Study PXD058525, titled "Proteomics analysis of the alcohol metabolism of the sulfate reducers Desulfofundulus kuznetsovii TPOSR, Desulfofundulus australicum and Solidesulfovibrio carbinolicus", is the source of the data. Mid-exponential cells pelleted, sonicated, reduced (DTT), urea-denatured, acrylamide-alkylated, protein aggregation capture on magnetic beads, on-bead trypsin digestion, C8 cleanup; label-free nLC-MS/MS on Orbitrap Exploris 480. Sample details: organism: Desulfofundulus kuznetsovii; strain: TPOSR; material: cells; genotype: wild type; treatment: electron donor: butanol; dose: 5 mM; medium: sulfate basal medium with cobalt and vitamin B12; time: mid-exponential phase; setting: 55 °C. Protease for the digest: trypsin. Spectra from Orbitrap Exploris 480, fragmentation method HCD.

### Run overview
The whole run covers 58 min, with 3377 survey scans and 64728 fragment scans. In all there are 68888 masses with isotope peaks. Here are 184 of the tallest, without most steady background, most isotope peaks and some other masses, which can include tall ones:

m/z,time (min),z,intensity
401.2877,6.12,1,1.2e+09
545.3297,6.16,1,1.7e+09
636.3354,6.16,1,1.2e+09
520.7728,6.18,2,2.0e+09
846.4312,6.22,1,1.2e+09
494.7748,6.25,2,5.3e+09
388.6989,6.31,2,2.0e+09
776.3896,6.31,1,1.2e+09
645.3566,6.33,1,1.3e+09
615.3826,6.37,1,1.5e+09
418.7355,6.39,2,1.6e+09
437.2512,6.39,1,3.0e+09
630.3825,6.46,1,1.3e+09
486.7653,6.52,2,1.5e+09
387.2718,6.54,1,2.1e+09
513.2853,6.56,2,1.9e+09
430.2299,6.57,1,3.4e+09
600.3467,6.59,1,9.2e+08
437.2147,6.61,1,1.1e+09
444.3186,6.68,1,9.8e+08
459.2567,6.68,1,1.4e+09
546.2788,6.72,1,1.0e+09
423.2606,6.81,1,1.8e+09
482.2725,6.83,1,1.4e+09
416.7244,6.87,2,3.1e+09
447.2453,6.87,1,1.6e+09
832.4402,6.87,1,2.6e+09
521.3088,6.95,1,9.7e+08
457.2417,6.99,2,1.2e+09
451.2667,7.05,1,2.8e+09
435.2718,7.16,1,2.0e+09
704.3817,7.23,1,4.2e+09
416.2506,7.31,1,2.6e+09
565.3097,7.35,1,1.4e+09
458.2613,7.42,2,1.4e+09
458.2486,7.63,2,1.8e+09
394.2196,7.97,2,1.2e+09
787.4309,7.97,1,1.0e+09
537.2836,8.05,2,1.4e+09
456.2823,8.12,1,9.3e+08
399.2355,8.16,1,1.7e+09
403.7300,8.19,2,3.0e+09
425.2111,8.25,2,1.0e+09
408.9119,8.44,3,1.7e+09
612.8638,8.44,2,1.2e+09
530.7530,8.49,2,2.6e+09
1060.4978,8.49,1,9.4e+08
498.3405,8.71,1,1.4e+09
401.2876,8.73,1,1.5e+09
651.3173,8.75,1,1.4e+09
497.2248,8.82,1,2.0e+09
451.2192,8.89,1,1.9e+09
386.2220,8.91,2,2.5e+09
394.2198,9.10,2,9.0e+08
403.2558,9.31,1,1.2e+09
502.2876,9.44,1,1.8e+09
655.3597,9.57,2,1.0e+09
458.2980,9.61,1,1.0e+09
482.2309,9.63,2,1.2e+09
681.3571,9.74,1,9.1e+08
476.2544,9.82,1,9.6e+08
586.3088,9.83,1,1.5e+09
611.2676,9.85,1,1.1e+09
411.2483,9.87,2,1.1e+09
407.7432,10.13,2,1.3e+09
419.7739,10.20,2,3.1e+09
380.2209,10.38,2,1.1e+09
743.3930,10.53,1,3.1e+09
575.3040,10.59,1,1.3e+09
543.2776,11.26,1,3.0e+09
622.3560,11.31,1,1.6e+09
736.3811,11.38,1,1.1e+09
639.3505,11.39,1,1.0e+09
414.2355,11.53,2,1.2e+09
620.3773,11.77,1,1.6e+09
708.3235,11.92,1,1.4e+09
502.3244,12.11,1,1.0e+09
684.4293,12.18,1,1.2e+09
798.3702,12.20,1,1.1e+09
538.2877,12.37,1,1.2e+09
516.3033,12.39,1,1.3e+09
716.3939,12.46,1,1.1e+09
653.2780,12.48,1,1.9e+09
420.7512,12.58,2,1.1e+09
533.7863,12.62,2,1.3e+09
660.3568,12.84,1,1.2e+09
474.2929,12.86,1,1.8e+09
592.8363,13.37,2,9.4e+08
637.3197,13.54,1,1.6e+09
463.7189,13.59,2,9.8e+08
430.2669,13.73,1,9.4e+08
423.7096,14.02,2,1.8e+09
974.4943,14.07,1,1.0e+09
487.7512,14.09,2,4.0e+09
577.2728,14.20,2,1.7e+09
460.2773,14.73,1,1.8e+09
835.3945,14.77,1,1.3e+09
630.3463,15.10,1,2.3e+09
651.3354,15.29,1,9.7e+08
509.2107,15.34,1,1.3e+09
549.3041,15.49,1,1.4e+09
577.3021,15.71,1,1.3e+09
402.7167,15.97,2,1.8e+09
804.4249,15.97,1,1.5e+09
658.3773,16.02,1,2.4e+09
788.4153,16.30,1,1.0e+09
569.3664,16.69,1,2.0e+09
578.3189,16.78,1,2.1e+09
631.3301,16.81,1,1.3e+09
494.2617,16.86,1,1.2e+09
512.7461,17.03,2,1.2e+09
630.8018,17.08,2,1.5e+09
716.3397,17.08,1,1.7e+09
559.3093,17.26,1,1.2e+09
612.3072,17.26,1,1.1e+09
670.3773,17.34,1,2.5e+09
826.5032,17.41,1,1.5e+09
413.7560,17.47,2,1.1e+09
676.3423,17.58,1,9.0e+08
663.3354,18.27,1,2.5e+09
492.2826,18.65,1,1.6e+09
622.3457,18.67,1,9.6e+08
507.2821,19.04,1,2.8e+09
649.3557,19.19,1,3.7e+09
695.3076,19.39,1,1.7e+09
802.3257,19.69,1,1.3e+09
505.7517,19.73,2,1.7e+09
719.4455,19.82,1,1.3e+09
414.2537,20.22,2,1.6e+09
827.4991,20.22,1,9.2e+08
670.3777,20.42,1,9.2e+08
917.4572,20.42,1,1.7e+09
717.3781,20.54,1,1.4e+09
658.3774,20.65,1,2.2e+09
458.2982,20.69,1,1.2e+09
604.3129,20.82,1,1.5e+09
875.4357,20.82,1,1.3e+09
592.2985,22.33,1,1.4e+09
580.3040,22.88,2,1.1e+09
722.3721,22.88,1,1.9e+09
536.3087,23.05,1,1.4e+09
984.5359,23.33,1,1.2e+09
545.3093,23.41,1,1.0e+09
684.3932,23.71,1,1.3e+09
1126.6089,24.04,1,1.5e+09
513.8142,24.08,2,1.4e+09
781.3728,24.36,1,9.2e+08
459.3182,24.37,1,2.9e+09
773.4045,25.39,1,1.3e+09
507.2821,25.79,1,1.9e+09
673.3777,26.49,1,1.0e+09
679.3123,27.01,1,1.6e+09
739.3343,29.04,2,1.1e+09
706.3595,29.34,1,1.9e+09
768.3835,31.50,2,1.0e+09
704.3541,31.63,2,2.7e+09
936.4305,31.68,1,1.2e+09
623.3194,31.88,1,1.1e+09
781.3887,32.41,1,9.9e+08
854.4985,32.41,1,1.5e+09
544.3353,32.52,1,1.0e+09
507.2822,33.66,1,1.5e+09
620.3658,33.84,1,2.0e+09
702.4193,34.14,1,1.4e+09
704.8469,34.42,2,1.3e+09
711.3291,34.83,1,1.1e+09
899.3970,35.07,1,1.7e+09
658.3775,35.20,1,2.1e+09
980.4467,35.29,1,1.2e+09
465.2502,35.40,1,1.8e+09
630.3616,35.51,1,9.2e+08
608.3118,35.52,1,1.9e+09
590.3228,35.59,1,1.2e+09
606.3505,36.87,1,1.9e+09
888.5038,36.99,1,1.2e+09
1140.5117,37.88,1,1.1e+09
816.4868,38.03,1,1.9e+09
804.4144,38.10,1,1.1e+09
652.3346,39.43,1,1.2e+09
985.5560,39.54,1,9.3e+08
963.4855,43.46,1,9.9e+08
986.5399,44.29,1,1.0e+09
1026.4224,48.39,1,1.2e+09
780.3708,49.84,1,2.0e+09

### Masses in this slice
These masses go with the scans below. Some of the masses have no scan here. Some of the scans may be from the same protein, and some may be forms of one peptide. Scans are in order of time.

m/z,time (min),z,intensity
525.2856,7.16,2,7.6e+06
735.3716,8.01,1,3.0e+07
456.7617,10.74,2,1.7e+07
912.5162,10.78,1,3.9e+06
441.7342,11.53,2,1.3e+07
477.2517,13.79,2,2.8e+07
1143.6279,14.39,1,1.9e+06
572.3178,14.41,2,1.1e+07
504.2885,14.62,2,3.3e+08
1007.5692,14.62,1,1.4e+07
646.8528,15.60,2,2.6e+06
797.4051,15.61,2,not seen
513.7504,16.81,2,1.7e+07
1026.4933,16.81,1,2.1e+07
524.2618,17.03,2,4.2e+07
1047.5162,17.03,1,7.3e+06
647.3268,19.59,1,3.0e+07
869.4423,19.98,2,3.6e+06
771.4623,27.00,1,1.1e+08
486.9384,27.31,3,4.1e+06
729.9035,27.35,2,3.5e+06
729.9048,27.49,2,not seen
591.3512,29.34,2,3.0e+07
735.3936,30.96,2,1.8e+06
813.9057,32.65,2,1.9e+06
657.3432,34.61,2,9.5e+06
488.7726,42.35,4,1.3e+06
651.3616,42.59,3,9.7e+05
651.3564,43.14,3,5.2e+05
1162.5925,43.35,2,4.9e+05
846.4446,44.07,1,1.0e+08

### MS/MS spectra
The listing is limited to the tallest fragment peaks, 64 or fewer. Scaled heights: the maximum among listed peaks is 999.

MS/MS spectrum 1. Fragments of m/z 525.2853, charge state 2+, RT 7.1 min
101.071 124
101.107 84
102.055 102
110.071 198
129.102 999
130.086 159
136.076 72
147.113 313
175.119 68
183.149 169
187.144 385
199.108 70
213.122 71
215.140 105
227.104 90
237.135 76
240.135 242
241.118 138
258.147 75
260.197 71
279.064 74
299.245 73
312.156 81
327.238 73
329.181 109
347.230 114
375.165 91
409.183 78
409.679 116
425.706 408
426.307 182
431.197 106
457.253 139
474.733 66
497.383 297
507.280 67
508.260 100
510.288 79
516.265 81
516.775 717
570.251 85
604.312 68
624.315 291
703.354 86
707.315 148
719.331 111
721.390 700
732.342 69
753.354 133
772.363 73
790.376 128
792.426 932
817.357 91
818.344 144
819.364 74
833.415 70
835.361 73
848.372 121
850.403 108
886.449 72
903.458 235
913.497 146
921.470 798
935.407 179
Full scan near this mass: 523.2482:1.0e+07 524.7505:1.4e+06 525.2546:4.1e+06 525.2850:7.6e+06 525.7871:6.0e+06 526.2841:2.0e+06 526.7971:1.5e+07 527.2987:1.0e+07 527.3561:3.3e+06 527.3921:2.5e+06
Fragment annotation: 101.107 -> a1 | 102.055 -> imm E | 129.102 -> y1-H2O | 130.086 -> y1-NH3 | 136.076 -> imm Y | 147.113 -> y1 | 240.135 -> b2-H2O | 241.118 -> b2-NH3 | 258.147 -> b2 | 260.197 -> y2 | 312.156 -> b3-NH3 | 329.181 -> b3 | 347.230 -> y3 | 375.165 -> internal PNY | 510.288 -> y4 | 516.775 -> p-NH3^2+ | 721.390 -> y6 | 772.363 -> b7-H2O | 790.376 -> b7 | 792.426 -> y7 | 903.458 -> b8 | 921.470 -> y8
Leading candidate: KEAPNYSLK
Estimated confidence: 0.99
Other candidates: none
Protein: Inosine-5'-monophosphate dehydrogenase (guaB, A0A1M6CIL3, Desulfofundulus thermosubterraneus)

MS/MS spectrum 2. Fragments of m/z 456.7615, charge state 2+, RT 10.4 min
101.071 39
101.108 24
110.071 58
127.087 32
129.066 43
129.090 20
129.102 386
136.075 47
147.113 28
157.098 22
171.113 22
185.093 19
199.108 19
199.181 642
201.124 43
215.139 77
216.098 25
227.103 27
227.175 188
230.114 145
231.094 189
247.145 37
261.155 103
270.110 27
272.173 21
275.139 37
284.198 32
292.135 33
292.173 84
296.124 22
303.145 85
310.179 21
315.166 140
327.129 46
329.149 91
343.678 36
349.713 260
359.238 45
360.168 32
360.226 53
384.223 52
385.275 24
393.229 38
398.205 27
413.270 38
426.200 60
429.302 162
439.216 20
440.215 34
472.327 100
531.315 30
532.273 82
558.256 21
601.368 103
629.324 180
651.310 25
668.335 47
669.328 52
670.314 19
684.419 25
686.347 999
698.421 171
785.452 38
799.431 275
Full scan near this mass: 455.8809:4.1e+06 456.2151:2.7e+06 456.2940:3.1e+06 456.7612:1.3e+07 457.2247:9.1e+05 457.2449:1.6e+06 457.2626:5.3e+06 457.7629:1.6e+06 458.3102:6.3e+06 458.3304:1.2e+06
Fragment annotation: 101.108 -> imm K | 129.102 -> y1-H2O | 147.113 -> y1 | 171.113 -> internal LG | 199.181 -> a2 | 227.175 -> b2 | 261.155 -> y2 | 270.110 -> internal PGD | 284.198 -> b3 | 315.166 -> y6^2+ | 327.129 -> internal GPGD | 329.149 -> internal DVN | 343.678 -> y7^2+ | 360.226 -> y3 | 532.273 -> y5 | 629.324 -> y6 | 668.335 -> y7-H2O | 669.328 -> y7-NH3 | 686.347 -> y7 | 799.431 -> y8
Leading candidate: ILGPGDVNK
Estimated confidence: 0.99
Other candidates: none
Protein: NADPH-dependent 2,4-dienoyl-CoA reductase, sulfur reductase (SAMN02745219_03268, A0A1M6LXL7, Desulfofundulus thermosubterraneus)

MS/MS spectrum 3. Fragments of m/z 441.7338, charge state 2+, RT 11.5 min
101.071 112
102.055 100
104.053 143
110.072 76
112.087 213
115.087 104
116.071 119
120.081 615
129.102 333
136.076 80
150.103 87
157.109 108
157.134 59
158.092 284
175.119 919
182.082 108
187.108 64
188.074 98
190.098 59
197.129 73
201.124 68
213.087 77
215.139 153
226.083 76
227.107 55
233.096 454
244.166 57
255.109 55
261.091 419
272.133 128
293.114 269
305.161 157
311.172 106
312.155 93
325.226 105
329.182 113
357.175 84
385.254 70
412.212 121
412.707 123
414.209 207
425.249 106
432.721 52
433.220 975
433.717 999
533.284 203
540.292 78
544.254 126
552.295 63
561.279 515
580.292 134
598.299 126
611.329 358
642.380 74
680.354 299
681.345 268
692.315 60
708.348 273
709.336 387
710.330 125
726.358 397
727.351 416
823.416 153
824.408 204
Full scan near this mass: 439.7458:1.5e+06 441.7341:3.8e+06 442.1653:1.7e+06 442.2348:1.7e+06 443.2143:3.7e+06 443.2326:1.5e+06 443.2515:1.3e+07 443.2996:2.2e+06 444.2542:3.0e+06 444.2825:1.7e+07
Fragment annotation: 112.087 -> imm R-NH3 | 120.081 -> imm F | 157.109 -> y1-H2O | 158.092 -> y1-NH3 | 175.119 -> y1 | 255.109 -> b2-NH3 | 272.133 -> b2 | 305.161 -> y2-NH3 | 414.209 -> b4 | 433.220 -> p-NH3^2+ | 533.284 -> a5 | 540.292 -> y4 | 544.254 -> b5-NH3 | 561.279 -> b5 | 611.329 -> y5 | 680.354 -> a6 | 708.348 -> b6 | 709.336 -> y6-NH3 | 726.358 -> y6
Leading candidate: RDAAFFR
Estimated confidence: 0.99
Other candidates: none
Protein: NADPH-dependent 2,4-dienoyl-CoA reductase, sulfur reductase (SAMN02745219_03268, A0A1M6LXL7, Desulfofundulus thermosubterraneus)

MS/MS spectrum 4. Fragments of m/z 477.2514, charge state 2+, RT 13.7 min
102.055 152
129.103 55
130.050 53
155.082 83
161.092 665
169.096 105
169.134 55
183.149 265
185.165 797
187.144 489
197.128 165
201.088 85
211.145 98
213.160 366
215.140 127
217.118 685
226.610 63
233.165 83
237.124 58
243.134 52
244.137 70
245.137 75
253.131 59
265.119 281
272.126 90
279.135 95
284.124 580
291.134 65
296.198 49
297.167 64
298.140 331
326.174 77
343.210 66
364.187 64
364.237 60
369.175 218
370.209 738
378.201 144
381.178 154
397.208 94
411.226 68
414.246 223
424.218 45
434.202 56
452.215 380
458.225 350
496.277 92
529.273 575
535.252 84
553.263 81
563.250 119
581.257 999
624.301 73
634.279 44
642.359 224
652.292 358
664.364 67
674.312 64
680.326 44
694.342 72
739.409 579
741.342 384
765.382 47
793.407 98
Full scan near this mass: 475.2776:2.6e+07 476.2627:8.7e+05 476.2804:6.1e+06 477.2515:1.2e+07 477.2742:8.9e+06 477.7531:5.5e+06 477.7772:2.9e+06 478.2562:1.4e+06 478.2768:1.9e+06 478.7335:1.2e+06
Fragment annotation: 102.055 -> imm E | 161.092 -> y2 | 185.165 -> a2 | 213.160 -> b2 | 272.126 -> y3-H2O | 284.124 -> internal PGE | 298.140 -> internal EPA | 369.175 -> internal PAEA | 381.178 -> internal PGEP | 452.215 -> internal PGEPA | 458.225 -> y5 | 496.277 -> b5 | 581.257 -> internal PGEPAE | 664.364 -> b7 | 741.342 -> y8 | 793.407 -> b8
Leading candidate: IVPGEPAEAA
Estimated confidence: 0.50
Other candidates: none
Protein: Electron transfer flavoprotein subunit beta (SAMN02745218_00592, A0A1M4UXE2, Desulfofundulus australicus), if the peptide is right

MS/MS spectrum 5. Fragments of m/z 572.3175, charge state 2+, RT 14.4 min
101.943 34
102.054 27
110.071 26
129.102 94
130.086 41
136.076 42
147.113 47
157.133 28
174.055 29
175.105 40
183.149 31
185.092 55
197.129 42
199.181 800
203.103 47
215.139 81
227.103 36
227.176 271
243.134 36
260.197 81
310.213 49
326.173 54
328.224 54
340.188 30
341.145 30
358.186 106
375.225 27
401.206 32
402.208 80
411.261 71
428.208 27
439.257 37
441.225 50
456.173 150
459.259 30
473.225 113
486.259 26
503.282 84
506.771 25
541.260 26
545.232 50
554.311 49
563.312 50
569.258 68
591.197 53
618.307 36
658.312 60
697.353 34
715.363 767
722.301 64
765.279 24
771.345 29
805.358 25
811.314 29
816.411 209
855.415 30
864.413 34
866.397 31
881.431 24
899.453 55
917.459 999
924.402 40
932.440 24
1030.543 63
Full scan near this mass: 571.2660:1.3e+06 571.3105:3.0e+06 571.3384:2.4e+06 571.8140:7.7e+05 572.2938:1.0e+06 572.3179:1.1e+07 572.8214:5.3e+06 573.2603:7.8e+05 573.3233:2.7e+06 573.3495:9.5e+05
Fragment annotation: 129.102 -> y1-H2O | 130.086 -> y1-NH3 | 147.113 -> y1 | 185.092 -> internal TT-H2O | 197.129 -> internal IT-H2O | 199.181 -> a2 | 203.103 -> internal TT | 215.139 -> internal IT | 227.176 -> b2 | 260.197 -> y2 | 310.213 -> b3-H2O | 328.224 -> b3 | 341.145 -> internal PDQ | 358.186 -> y6^2+ | 375.225 -> y3 | 411.261 -> b4-H2O | 456.173 -> internal PDQD | 486.259 -> y4-NH3 | 503.282 -> y4 | 506.771 -> y9-H2O^2+ | 563.312 -> p-H2O^2+ | 569.258 -> internal PDQDL | 618.307 -> y5 | 697.353 -> y6-H2O | 715.363 -> y6 | 816.411 -> y7 | 899.453 -> y8-H2O | 917.459 -> y8 | 1030.543 -> y9
Leading candidate: LITTPDQDLK
Estimated confidence: 0.99
Other candidates: none
Protein: Hydroxylamine reductase (hcp, A0A1M6IQ41, Desulfofundulus thermosubterraneus)

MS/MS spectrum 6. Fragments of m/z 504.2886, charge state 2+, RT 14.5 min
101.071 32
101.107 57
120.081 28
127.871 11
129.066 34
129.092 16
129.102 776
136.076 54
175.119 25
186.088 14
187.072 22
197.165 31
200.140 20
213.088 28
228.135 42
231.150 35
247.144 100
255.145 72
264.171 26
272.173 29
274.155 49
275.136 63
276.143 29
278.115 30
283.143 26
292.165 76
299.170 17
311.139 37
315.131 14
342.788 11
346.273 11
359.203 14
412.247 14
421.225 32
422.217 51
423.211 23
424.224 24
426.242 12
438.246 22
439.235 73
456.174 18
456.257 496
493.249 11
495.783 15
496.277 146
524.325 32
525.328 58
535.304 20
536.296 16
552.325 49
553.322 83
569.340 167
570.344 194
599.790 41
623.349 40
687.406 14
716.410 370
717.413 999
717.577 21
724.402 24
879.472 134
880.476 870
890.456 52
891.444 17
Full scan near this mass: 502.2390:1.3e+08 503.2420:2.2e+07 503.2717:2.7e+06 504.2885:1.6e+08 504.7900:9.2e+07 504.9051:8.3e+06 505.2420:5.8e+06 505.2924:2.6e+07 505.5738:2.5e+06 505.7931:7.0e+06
Fragment annotation: 101.107 -> a1 | 120.081 -> imm F | 136.076 -> imm Y | 175.119 -> y1 | 255.145 -> y2-NH3 | 264.171 -> a2 | 272.173 -> y2 | 274.155 -> b2-H2O | 275.136 -> b2-NH3 | 292.165 -> b2 | 359.203 -> y3 | 421.225 -> b3-H2O | 424.224 -> internal YFL | 438.246 -> y4-H2O | 439.235 -> b3 | 456.257 -> y4 | 524.325 -> a4 | 552.325 -> b4 | 569.340 -> y5 | 716.410 -> y6 | 879.472 -> y7
Leading candidate: KYFLPSPR
Estimated confidence: 0.99
Other candidates: none
Protein: Electron transfer flavoprotein subunit beta (SAMN02745218_00592, A0A1M4UXE2, Desulfofundulus australicus)

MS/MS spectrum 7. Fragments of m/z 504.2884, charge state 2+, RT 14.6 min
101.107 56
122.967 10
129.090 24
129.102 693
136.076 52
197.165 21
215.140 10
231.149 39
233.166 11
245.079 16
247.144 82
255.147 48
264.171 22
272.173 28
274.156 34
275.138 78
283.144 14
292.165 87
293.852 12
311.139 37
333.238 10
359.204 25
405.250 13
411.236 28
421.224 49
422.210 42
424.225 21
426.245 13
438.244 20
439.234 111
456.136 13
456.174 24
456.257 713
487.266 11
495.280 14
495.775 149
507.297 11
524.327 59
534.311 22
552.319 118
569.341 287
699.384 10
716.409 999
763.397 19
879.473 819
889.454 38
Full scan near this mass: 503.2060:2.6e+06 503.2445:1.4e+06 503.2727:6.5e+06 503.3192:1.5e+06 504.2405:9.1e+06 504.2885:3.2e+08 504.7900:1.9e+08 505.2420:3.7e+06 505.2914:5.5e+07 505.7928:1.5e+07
The same precursor as scan 6 and at about the same time. Recurring here: that scan's b3, b4, y2, y3, y4, y5, y6 and y7.
Fragment annotation: 101.107 -> a1 | 136.076 -> imm Y | 255.147 -> y2-NH3 | 264.171 -> a2 | 272.173 -> y2 | 274.156 -> b2-H2O | 275.138 -> b2-NH3 | 283.144 -> internal YF-CO | 292.165 -> b2 | 311.139 -> internal YF | 359.204 -> y3 | 411.236 -> a3 | 421.224 -> b3-H2O | 422.210 -> b3-NH3 | 424.225 -> internal YFL | 438.244 -> y4-H2O | 439.234 -> b3 | 456.257 -> y4 | 495.280 -> p-H2O^2+ | 495.775 -> p-NH3^2+ | 524.327 -> a4 | 534.311 -> b4-H2O | 552.319 -> b4 | 569.341 -> y5 | 699.384 -> y6-NH3 | 716.409 -> y6 | 879.473 -> y7
Leading candidate: KYFLPSPR
Estimated confidence: 0.99
Other candidates: none
Protein: Electron transfer flavoprotein subunit beta (SAMN02745218_00592, A0A1M4UXE2, Desulfofundulus australicus)

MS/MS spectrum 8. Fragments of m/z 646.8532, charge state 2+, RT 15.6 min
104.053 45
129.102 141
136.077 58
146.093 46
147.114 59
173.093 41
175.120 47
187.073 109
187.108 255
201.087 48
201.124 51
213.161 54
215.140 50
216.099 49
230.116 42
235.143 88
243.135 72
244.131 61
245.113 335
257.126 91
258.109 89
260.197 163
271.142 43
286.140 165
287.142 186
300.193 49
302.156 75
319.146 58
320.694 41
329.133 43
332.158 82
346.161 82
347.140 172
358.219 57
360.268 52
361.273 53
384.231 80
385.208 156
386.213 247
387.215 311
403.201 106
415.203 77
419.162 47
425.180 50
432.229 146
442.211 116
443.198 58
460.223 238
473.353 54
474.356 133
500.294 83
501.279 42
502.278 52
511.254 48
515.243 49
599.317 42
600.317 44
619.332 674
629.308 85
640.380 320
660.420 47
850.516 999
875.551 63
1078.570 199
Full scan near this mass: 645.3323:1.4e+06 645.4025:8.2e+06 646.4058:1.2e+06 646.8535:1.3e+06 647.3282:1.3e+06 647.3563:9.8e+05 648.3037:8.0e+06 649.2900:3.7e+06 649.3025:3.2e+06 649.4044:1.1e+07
Fragment annotation: 175.120 -> y1 | 187.073 -> b2 | 230.116 -> a3 | 257.126 -> internal AGQ | 258.109 -> b3 | 320.694 -> y6^2+ | 425.180 -> b5-H2O | 640.380 -> y6 | 850.516 -> y8
Leading candidate: GEAGQPLPSPALR
Estimated confidence: 0.90
Other candidates: none
Protein: Copper-exporting P-type ATPase (SAMN02745219_00061, A0A1M6A907, Desulfofundulus thermosubterraneus)

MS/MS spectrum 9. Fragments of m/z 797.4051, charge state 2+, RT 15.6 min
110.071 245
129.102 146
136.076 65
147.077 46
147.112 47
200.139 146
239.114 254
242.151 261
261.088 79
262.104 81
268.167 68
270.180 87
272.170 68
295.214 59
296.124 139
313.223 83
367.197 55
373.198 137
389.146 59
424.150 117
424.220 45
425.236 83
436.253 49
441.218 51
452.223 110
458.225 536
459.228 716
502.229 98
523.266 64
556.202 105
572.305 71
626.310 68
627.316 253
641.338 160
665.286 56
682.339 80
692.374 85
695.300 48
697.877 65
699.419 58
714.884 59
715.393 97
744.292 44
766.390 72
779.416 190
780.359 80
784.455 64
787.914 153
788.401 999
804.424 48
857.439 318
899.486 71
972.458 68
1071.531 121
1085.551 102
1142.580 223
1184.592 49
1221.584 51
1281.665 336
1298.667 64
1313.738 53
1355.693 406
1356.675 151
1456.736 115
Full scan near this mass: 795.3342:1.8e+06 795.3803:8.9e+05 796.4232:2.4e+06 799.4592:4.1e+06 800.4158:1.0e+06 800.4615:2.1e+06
Fragment annotation: 110.071 -> imm H | 239.114 -> b2 | 268.167 -> internal GLP | 272.170 -> y2 | 452.223 -> b5 | 458.225 -> internal DITQ | 523.266 -> b6 | 641.338 -> y13-NH3^2+ | 695.300 -> b8 | 784.455 -> y7 | 788.401 -> p-H2O^2+ | 899.486 -> y8 | 1071.531 -> y10 | 1142.580 -> y11 | 1281.665 -> y13-NH3 | 1298.667 -> y13 | 1355.693 -> y14 | 1456.736 -> y15
Leading candidate: HTGGVAGDDITQGLPR
Estimated confidence: 0.99
Other candidates: none
Protein: DNA-directed RNA polymerase subunit beta' (rpoC, A0A1M6LZ86, Desulfofundulus thermosubterraneus)

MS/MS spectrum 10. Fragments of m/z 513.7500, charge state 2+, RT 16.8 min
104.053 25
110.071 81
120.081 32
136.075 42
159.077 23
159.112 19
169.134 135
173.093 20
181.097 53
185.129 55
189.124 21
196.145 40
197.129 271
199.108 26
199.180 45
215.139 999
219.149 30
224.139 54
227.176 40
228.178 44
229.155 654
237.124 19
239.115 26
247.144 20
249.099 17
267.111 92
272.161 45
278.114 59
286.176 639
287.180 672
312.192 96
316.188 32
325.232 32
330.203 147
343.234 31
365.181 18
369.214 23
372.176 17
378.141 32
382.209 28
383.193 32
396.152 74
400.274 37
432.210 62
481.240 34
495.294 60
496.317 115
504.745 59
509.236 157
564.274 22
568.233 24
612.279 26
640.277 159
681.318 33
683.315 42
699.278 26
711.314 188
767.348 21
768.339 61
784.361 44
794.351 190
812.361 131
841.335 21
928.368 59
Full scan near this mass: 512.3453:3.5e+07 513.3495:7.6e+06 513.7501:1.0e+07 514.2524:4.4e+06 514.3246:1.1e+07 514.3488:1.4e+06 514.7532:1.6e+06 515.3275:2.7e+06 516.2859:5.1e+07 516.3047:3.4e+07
Fragment annotation: 104.053 -> imm M | 110.071 -> imm H | 197.129 -> y2-H2O | 215.139 -> y2 | 239.115 -> a2 | 249.099 -> b2-H2O | 267.111 -> b2 | 316.188 -> y3 | 369.214 -> y4-H2O | 372.176 -> internal EEL | 378.141 -> b3-H2O | 396.152 -> b3 | 481.240 -> a4 | 504.745 -> p-H2O^2+ | 509.236 -> b4 | 612.279 -> a5 | 640.277 -> b5 | 683.315 -> a6 | 711.314 -> b6 | 784.361 -> a7 | 794.351 -> b7-H2O | 812.361 -> b7
Leading candidate: HEELMATPV
Estimated confidence: 0.99
Other candidates: none
Protein: NADPH-dependent 2,4-dienoyl-CoA reductase, sulfur reductase (SAMN02745219_03268, A0A1M6LXL7, Desulfofundulus thermosubterraneus)

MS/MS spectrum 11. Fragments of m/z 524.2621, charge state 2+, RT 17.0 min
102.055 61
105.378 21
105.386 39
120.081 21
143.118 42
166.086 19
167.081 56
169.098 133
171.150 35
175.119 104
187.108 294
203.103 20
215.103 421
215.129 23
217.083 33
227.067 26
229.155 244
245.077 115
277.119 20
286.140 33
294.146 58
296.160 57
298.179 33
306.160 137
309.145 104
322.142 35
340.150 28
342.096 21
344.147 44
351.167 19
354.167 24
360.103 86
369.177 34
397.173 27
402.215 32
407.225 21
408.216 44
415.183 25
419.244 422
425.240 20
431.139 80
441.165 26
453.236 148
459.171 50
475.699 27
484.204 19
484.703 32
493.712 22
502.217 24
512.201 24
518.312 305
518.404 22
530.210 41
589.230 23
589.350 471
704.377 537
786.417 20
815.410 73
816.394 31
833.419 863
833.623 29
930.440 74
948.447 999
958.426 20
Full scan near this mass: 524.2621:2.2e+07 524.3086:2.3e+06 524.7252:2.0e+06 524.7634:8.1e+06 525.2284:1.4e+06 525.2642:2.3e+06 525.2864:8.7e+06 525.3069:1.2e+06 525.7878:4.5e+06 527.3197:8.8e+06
Fragment annotation: 102.055 -> imm E | 175.119 -> y1 | 187.108 -> a2 | 215.103 -> b2 | 217.083 -> internal DE-CO | 227.067 -> internal DE-H2O | 245.077 -> internal DE | 286.140 -> internal DAV | 306.160 -> y2 | 342.096 -> internal DED-H2O | 344.147 -> b3 | 360.103 -> internal DED | 402.215 -> y3-NH3 | 415.183 -> internal EDAV | 419.244 -> y3 | 431.139 -> internal DEDA | 441.165 -> b4-H2O | 459.171 -> b4 | 502.217 -> a5 | 512.201 -> b5-H2O | 518.312 -> y4 | 530.210 -> b5 | 589.350 -> y5 | 704.377 -> y6 | 815.410 -> y7-H2O | 816.394 -> y7-NH3 | 833.419 -> y7 | 930.440 -> y8-H2O | 948.447 -> y8
Leading candidate: VDEDAVLMR
Estimated confidence: 0.99
Other candidates: none
Protein: DRTGG domain-containing protein (SAMN02745218_00463, A0A1M4UBI2, Desulfofundulus australicus)

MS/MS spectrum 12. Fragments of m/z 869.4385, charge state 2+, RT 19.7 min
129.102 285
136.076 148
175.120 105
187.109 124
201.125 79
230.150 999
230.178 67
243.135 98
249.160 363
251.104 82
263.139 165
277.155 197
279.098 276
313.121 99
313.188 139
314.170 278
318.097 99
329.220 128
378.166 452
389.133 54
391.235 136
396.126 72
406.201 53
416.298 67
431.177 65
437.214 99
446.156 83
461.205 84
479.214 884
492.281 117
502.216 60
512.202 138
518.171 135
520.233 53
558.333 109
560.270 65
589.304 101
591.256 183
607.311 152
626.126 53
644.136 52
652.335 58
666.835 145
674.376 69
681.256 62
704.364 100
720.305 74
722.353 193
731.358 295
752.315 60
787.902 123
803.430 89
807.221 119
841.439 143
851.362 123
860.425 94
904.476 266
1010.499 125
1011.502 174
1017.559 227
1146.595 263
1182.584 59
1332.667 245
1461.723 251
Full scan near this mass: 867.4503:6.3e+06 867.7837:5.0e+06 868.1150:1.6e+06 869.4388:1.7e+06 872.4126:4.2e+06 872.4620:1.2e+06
Fragment annotation: 136.076 -> imm Y | 175.120 -> y1 | 249.160 -> a2 | 277.155 -> b2 | 406.201 -> b3 | 416.298 -> y3 | 666.835 -> y11^2+ | 674.376 -> y5 | 722.353 -> y12-H2O^2+ | 731.358 -> y12^2+ | 787.902 -> y13^2+ | 803.430 -> y6 | 860.425 -> p-H2O^2+ | 904.476 -> y7 | 1017.559 -> y8 | 1146.595 -> y9 | 1332.667 -> y11 | 1461.723 -> y12
Leading candidate: YLEGEELTEEEIKR
Estimated confidence: 0.90
Other candidates: none
Protein: Elongation factor G (fusA, A0A1M6LYS9, Desulfofundulus thermosubterraneus)

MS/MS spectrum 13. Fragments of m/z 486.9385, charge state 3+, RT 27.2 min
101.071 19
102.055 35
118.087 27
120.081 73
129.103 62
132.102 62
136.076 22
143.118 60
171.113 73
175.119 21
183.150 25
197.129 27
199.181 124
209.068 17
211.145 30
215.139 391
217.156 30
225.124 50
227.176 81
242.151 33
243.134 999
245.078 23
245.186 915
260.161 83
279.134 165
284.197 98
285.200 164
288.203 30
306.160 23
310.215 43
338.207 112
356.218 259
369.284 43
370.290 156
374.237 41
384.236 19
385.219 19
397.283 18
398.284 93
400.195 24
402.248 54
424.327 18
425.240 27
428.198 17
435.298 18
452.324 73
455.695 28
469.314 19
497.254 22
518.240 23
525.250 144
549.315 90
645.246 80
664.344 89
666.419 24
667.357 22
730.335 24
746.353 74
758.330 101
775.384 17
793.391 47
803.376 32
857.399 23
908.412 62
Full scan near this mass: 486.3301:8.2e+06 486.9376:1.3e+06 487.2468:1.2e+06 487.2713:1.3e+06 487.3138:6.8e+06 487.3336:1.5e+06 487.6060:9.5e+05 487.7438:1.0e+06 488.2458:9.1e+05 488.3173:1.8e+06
Fragment annotation: 102.055 -> imm E | 120.081 -> imm F | 175.119 -> y1 | 288.203 -> y2 | 384.236 -> y3-H2O | 385.219 -> y3-NH3 | 402.248 -> y3 | 424.327 -> a4 | 435.298 -> b4-NH3 | 452.324 -> b4 | 549.315 -> y4 | 664.344 -> y5 | 666.419 -> b6 | 793.391 -> y6 | 908.412 -> y7
Leading candidate: KLPIVDEDFNLR
Estimated confidence: 0.90
Other candidates: none
Protein: Inosine-5'-monophosphate dehydrogenase (guaB, A0A1M6CIL3, Desulfofundulus thermosubterraneus)

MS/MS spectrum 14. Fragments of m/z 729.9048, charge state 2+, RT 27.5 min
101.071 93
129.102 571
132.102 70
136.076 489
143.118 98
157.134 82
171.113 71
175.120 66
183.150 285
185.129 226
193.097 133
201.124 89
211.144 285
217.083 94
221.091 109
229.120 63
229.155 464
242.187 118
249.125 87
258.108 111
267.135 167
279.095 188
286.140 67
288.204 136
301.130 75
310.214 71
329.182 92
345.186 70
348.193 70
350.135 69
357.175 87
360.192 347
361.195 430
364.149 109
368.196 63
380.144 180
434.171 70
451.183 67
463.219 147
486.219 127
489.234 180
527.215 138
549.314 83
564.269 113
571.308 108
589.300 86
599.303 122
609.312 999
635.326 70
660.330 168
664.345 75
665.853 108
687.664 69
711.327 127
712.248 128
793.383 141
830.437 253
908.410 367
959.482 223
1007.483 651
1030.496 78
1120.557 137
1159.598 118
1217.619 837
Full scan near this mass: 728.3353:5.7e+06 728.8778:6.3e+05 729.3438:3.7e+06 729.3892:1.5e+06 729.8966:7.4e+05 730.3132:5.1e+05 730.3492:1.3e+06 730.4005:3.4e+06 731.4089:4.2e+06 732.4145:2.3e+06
Same neutral mass as scan 13, in a different charge state and at about the same time. The peaks in common include that scan's y1, y2, y4, y5, y6 and y7.
Fragment annotation: 175.120 -> y1 | 242.187 -> b2 | 288.204 -> y2 | 310.214 -> internal PIV | 549.314 -> y4 | 609.312 -> y10^2+ | 664.345 -> y5 | 665.853 -> y11^2+ | 793.383 -> y6 | 908.410 -> y7 | 1007.483 -> y8 | 1120.557 -> y9 | 1217.619 -> y10
Leading candidate: KLPIVDEDFNLR
Estimated confidence: 0.99
Other candidates: none
Protein: Inosine-5'-monophosphate dehydrogenase (guaB, A0A1M6CIL3, Desulfofundulus thermosubterraneus)

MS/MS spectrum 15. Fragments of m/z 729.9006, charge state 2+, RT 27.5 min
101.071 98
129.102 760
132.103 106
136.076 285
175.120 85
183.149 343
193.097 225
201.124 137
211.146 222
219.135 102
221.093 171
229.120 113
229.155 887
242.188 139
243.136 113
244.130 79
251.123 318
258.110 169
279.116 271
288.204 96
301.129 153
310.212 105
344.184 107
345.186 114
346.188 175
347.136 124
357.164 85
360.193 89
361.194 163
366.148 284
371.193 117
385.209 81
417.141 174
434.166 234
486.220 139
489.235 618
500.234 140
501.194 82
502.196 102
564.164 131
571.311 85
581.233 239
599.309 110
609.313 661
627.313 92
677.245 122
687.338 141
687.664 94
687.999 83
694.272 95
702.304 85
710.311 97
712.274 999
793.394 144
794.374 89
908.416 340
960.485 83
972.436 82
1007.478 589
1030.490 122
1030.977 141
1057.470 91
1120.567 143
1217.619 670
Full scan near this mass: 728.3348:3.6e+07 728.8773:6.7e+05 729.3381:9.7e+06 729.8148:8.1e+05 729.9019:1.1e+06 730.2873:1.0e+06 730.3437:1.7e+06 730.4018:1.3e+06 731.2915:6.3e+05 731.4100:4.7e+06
Same neutral mass as scan 13, in a different charge state and at about the same time. Recurring here: scan 13's y1, y2, y6 and y7.
Fragment annotation: 175.120 -> y1 | 242.188 -> b2 | 288.204 -> y2 | 310.212 -> internal PIV | 609.313 -> y10^2+ | 793.394 -> y6 | 908.416 -> y7 | 1007.478 -> y8 | 1120.567 -> y9 | 1217.619 -> y10
Leading candidate: KLPIVDEDFNLR
Estimated confidence: 0.99
Other candidates: none
Protein: Inosine-5'-monophosphate dehydrogenase (guaB, A0A1M6CIL3, Desulfofundulus thermosubterraneus)

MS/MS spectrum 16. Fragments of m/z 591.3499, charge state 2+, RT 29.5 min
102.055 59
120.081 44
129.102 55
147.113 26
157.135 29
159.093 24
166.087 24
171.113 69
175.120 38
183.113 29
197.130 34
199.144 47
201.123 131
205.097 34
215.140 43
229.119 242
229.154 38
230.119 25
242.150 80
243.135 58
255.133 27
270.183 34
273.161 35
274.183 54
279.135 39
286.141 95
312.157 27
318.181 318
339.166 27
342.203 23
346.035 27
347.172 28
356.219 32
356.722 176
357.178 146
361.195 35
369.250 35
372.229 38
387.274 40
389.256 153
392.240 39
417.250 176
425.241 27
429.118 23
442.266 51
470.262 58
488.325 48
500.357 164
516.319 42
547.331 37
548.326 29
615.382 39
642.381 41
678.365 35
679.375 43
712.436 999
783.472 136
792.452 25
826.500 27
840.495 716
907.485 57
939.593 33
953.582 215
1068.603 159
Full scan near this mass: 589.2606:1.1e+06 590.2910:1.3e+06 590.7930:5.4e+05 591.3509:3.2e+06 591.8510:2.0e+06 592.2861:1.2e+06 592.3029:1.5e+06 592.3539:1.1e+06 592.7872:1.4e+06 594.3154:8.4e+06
Fragment annotation: 171.113 -> internal LG | 175.120 -> y1 | 201.123 -> a2 | 229.119 -> b2 | 242.150 -> internal LGA | 286.141 -> internal DLG | 342.203 -> b3 | 356.722 -> y6^2+ | 357.178 -> internal DLGA | 387.274 -> y3 | 392.240 -> y7^2+ | 442.266 -> a5 | 470.262 -> b5 | 500.357 -> y4 | 615.382 -> y5 | 712.436 -> y6 | 783.472 -> y7 | 840.495 -> y8 | 953.582 -> y9 | 1068.603 -> y10
Leading candidate: LDLGAPDIIVR
Estimated confidence: 0.99
Other candidates: none
Protein: DNA-directed RNA polymerase subunit beta' (rpoC, A0A1M6LZ86, Desulfofundulus thermosubterraneus)

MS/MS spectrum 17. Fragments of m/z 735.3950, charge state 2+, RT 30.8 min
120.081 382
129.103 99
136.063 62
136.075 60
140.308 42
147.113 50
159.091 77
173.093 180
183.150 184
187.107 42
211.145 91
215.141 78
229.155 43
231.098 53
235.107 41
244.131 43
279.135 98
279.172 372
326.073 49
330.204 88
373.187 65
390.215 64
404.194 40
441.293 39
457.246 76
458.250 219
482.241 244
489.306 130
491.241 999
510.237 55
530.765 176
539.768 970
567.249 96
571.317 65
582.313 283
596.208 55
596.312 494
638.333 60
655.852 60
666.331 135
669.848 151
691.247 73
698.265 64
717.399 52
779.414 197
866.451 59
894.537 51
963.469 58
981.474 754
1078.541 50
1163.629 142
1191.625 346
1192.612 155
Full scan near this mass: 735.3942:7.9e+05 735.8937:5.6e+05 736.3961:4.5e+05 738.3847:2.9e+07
Fragment annotation: 120.081 -> imm F | 183.150 -> internal PI-CO | 211.145 -> internal PI | 279.172 -> y2 | 373.187 -> b3 | 390.215 -> b7^2+ | 482.241 -> b9-H2O^2+ | 489.306 -> y4 | 491.241 -> b9^2+ | 510.237 -> b4 | 530.765 -> b10-H2O^2+ | 539.768 -> b10^2+ | 596.312 -> b11^2+ | 666.331 -> b6 | 669.848 -> b12^2+ | 779.414 -> b7 | 866.451 -> b8 | 963.469 -> b9-H2O | 981.474 -> b9 | 1078.541 -> b10 | 1163.629 -> a11 | 1191.625 -> b11
Leading candidate: RSEHGVISDPIFL
Estimated confidence: 0.99
Other candidates: none
Protein: Inosine-5'-monophosphate dehydrogenase (guaB, A0A1M6CIL3, Desulfofundulus thermosubterraneus)

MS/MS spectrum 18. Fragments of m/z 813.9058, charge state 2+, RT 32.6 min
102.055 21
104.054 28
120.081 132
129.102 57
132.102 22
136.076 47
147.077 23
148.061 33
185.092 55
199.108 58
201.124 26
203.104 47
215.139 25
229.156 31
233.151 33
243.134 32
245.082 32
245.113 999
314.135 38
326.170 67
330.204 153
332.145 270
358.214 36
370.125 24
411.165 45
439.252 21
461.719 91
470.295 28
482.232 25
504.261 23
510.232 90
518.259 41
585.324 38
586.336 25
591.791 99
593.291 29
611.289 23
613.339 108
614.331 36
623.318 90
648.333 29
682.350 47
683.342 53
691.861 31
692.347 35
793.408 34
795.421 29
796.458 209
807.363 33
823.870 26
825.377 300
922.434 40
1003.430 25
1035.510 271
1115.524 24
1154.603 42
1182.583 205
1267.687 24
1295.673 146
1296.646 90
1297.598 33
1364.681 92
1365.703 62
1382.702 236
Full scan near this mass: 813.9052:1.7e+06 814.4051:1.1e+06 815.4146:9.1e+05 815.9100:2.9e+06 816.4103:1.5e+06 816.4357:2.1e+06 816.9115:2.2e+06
Fragment annotation: 102.055 -> imm E | 120.081 -> imm F | 148.061 -> y1 | 185.092 -> internal SP | 201.124 -> internal IS | 245.113 -> y2 | 314.135 -> y3-H2O | 326.170 -> internal DPI | 332.145 -> y3 | 358.214 -> internal PIF | 411.165 -> b4 | 461.719 -> b9^2+ | 510.232 -> b5 | 518.259 -> b10^2+ | 591.791 -> b11^2+ | 623.318 -> b6 | 648.333 -> b12^2+ | 691.861 -> b13^2+ | 692.347 -> b7-H2O | 807.363 -> b8-H2O | 825.377 -> b8 | 922.434 -> b9 | 1035.510 -> b10 | 1182.583 -> b11 | 1295.673 -> b12 | 1364.681 -> b13-H2O | 1382.702 -> b13
Leading candidate: SEHGVISDPIFLSPE
Estimated confidence: 0.99
Other candidates: none
Protein: Inosine-5'-monophosphate dehydrogenase (guaB, A0A1M6CIL3, Desulfofundulus thermosubterraneus)

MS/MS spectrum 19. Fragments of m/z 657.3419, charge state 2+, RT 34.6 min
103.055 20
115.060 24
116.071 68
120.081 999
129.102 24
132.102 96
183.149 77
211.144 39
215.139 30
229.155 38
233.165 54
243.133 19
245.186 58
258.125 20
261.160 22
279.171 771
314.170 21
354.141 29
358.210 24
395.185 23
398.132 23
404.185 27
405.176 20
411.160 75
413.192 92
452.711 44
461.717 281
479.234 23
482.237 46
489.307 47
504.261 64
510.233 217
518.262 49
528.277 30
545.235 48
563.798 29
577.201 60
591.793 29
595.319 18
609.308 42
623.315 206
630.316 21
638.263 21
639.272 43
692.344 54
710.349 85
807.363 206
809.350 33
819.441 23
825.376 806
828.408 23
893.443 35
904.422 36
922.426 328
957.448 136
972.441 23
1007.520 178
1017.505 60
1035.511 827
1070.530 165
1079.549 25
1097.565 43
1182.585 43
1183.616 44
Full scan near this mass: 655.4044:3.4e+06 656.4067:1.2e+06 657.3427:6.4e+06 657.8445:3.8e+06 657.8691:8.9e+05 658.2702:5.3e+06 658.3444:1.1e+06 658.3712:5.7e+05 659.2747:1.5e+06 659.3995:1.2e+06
Compared with scan 17, this peptide measures about 156.11 Da lighter. Shared peaks include that scan's y2 and y4. Moved by the same mass, divided by the ion's charge: that scan's b6 to 510.233 (b5 here), b7 to 623.315 (b6 here), b8 to 710.349 (b7 here), b9 to 825.376 (b8 here), b9^2+ to 413.192 (b8^2+ here).
Fragment annotation: 120.081 -> imm F | 132.102 -> y1 | 183.149 -> internal PI-CO | 211.144 -> internal PI | 261.160 -> y2-H2O | 279.171 -> y2 | 354.141 -> b3 | 358.210 -> internal PIF | 404.185 -> b8-H2O^2+ | 411.160 -> b4 | 413.192 -> b8^2+ | 452.711 -> b9-H2O^2+ | 461.717 -> b9^2+ | 482.237 -> a5 | 489.307 -> y4 | 510.233 -> b5 | 518.262 -> b10^2+ | 591.793 -> b11^2+ | 595.319 -> a6 | 623.315 -> b6 | 692.344 -> b7-H2O | 710.349 -> b7 | 807.363 -> b8-H2O | 825.376 -> b8 | 904.422 -> b9-H2O | 922.426 -> b9 | 1007.520 -> a10 | 1017.505 -> b10-H2O | 1035.511 -> b10 | 1182.585 -> b11
Leading candidate: SEHGVISDPIFL
Estimated confidence: 0.99
Other candidates: none
Protein: Inosine-5'-monophosphate dehydrogenase (guaB, A0A1M6CIL3, Desulfofundulus thermosubterraneus)

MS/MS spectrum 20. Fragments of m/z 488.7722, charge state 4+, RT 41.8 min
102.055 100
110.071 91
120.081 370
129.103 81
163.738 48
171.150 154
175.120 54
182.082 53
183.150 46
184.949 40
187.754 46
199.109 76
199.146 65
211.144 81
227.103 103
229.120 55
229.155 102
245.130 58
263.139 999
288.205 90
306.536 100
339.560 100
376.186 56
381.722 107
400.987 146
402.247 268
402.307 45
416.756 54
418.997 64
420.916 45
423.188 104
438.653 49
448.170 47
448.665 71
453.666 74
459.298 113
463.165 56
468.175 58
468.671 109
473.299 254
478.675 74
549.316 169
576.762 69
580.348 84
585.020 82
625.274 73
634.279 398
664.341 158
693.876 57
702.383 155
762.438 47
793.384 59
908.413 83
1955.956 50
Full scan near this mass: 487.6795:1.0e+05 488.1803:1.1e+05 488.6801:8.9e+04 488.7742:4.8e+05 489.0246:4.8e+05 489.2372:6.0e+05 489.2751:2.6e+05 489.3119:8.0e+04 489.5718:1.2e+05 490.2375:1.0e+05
Against scan 14, this peptide measures about 493.26 Da heavier. Recurring here: that scan's y1, y2, y4, y5, y6 and y7.
Fragment annotation: 102.055 -> imm E | 110.071 -> imm H | 120.081 -> imm F | 175.120 -> y1 | 288.205 -> y2 | 402.247 -> y3 | 416.756 -> b7^2+ | 473.299 -> b8^2+ | 549.316 -> y4 | 580.348 -> b10^2+ | 664.341 -> y5 | 693.876 -> b12-NH3^2+ | 702.383 -> b12^2+ | 793.384 -> y6 | 908.413 -> y7
Leading candidate: HKVEKLPIVDEDFNLR
Estimated confidence: 0.99
Other candidates: none
Protein: Inosine-5'-monophosphate dehydrogenase (guaB, A0A1M6CIL3, Desulfofundulus thermosubterraneus)

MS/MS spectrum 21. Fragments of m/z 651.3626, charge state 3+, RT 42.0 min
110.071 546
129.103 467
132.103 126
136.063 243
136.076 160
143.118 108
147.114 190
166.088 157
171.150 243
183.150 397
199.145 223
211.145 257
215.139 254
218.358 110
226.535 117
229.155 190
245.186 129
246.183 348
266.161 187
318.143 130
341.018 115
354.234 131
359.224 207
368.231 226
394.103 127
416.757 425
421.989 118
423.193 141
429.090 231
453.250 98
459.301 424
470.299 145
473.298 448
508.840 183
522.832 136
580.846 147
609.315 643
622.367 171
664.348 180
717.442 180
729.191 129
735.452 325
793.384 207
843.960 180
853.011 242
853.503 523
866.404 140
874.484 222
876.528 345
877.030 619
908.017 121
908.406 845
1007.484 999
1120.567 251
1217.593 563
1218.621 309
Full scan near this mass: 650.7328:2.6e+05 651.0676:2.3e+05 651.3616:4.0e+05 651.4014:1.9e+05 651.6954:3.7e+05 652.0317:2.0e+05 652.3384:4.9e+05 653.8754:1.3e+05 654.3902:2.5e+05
The same neutral mass as scan 20, in a different charge state and at about the same time. Recurring here: scan 20's b7^2+, b8^2+, y5, y6 and y7.
Fragment annotation: 110.071 -> imm H | 183.150 -> internal LP-CO | 211.145 -> internal LP | 266.161 -> b2 | 359.224 -> b6-H2O^2+ | 368.231 -> b6^2+ | 416.757 -> b7^2+ | 470.299 -> internal VEKL | 473.298 -> b8^2+ | 522.832 -> b9^2+ | 609.315 -> y10^2+ | 622.367 -> b5 | 664.348 -> y5 | 717.442 -> b6-H2O | 735.452 -> b6 | 793.384 -> y6 | 843.960 -> y14^2+ | 908.017 -> y15^2+ | 908.406 -> y7 | 1007.484 -> y8 | 1120.567 -> y9
Leading candidate: HKVEKLPIVDEDFNLR
Estimated confidence: 0.99
Other candidates: none
Protein: Inosine-5'-monophosphate dehydrogenase (guaB, A0A1M6CIL3, Desulfofundulus thermosubterraneus)

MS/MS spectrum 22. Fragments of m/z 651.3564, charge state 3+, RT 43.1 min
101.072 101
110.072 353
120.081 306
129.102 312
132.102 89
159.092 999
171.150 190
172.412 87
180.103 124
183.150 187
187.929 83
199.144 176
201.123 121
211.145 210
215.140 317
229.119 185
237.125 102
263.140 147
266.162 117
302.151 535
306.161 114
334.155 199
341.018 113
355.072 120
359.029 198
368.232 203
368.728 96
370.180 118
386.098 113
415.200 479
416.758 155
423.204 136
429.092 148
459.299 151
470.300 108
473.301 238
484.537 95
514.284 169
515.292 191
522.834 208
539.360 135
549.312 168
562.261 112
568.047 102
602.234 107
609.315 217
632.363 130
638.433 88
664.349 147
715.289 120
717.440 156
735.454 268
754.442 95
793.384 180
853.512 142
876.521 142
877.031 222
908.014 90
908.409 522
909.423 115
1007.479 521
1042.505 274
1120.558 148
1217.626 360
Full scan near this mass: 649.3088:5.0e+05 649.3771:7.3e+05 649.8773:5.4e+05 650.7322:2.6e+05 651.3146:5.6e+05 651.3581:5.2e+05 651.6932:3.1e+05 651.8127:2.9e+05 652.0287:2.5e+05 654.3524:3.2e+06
The same neutral mass as scan 20, at another charge. Shared peaks include that scan's b7^2+, b8^2+, y4, y5, y6 and y7.
Fragment annotation: 110.072 -> imm H | 120.081 -> imm F | 266.162 -> b2 | 368.232 -> b6^2+ | 416.758 -> b7^2+ | 470.300 -> internal VEKL | 473.301 -> b8^2+ | 522.834 -> b9^2+ | 549.312 -> y4 | 609.315 -> y10^2+ | 664.349 -> y5 | 717.440 -> b6-H2O | 735.454 -> b6 | 793.384 -> y6 | 908.014 -> y15^2+ | 908.409 -> y7 | 1007.479 -> y8 | 1120.558 -> y9 | 1217.626 -> y10
Leading candidate: HKVEKLPIVDEDFNLR
Estimated confidence: 0.99
Other candidates: none
Protein: Inosine-5'-monophosphate dehydrogenase (guaB, A0A1M6CIL3, Desulfofundulus thermosubterraneus)

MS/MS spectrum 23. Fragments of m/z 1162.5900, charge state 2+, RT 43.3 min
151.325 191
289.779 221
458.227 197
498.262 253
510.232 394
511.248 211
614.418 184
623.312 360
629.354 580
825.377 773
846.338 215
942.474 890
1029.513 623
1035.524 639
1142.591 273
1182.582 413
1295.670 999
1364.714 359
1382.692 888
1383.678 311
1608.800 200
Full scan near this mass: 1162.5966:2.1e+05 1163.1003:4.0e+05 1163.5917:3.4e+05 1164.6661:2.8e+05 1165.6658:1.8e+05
Relative to scan 18, the neutral mass is about 697.37 Da heavier. Shared peaks include that scan's b5, b6, b8, b10, b11, b12 and b13. Shifted by that mass: scan 18's y2 to 942.474 (y9 here), y3 to 1029.513 (y10 here).
Fragment annotation: 510.232 -> b5 | 623.312 -> b6 | 629.354 -> y6 | 825.377 -> b8 | 942.474 -> y9 | 1029.513 -> y10 | 1035.524 -> b10 | 1142.591 -> y11 | 1182.582 -> b11 | 1295.670 -> b12 | 1382.692 -> b13 | 1608.800 -> b15
Leading candidate: SEHGVISDPIFLSPESPISEAL
Estimated confidence: 0.90
Other candidates: none
Protein: Inosine-5'-monophosphate dehydrogenase (guaB, A0A1M6CIL3, Desulfofundulus thermosubterraneus)

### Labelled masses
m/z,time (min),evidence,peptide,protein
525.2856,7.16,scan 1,KEAPNYSLK,guaB
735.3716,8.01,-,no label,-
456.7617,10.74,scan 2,ILGPGDVNK,"NADPH-dependent 2,4-dienoyl-CoA reductase, sulfur reductase (A0A1M6LXL7)"
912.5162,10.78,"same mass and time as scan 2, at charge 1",ILGPGDVNK,"NADPH-dependent 2,4-dienoyl-CoA reductase, sulfur reductase (A0A1M6LXL7)"
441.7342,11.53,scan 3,RDAAFFR,"NADPH-dependent 2,4-dienoyl-CoA reductase, sulfur reductase (A0A1M6LXL7)"
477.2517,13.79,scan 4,IVPGEPAEAA (uncertain),"Electron transfer flavoprotein subunit beta (A0A1M4UXE2), if the peptide is right"
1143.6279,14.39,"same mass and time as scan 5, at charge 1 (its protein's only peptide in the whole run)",LITTPDQDLK,hcp (rests on one peptide)
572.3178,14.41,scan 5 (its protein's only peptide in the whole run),LITTPDQDLK,hcp (rests on one peptide)
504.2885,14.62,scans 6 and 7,KYFLPSPR,Electron transfer flavoprotein subunit beta (A0A1M4UXE2)
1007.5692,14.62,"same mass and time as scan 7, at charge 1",KYFLPSPR,Electron transfer flavoprotein subunit beta (A0A1M4UXE2)
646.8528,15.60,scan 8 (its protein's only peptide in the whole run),GEAGQPLPSPALR,Copper-exporting P-type ATPase (A0A1M6A907) (rests on one peptide)
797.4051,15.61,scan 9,HTGGVAGDDITQGLPR,rpoC
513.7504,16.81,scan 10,HEELMATPV,"NADPH-dependent 2,4-dienoyl-CoA reductase, sulfur reductase (A0A1M6LXL7)"
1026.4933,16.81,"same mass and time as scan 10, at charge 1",HEELMATPV,"NADPH-dependent 2,4-dienoyl-CoA reductase, sulfur reductase (A0A1M6LXL7)"
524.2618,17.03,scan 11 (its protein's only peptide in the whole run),VDEDAVLMR,DRTGG domain-containing protein (A0A1M4UBI2) (rests on one peptide)
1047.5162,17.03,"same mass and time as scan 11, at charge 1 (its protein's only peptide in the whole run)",VDEDAVLMR,DRTGG domain-containing protein (A0A1M4UBI2) (rests on one peptide)
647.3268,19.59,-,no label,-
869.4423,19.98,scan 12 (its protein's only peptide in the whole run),YLEGEELTEEEIKR,fusA (rests on one peptide)
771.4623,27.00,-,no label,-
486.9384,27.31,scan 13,KLPIVDEDFNLR,guaB
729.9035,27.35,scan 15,KLPIVDEDFNLR,guaB
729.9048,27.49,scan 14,KLPIVDEDFNLR,guaB
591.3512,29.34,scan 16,LDLGAPDIIVR,rpoC
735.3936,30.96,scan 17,RSEHGVISDPIFL,guaB
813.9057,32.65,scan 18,SEHGVISDPIFLSPE,guaB
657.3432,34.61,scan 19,SEHGVISDPIFL,guaB
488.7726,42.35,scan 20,HKVEKLPIVDEDFNLR,guaB
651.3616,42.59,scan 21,HKVEKLPIVDEDFNLR,guaB
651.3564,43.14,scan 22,HKVEKLPIVDEDFNLR,guaB
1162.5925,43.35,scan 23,SEHGVISDPIFLSPESPISEAL,guaB
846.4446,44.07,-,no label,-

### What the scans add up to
- Scans 1, 13, 14, 15, 17, 18, 19, 20, 21, 22 and 23: 7 peptides of Inosine-5'-monophosphate dehydrogenase (guaB, A0A1M6CIL3, Desulfofundulus thermosubterraneus). These scans cover residues 91-113, 179-194 and 478-486 of its 486 residues.
- Scans 2, 3 and 10: 3 peptides of NADPH-dependent 2,4-dienoyl-CoA reductase, sulfur reductase (SAMN02745219_03268, A0A1M6LXL7, Desulfofundulus thermosubterraneus). These scans cover residues 60-68, 72-78 and 404-412 of its 569 residues.
- Scans 9 and 16: 2 peptides of DNA-directed RNA polymerase subunit beta' (rpoC, A0A1M6LZ86, Desulfofundulus thermosubterraneus). These scans cover residues 272-282 and 896-911 of its 1169 residues.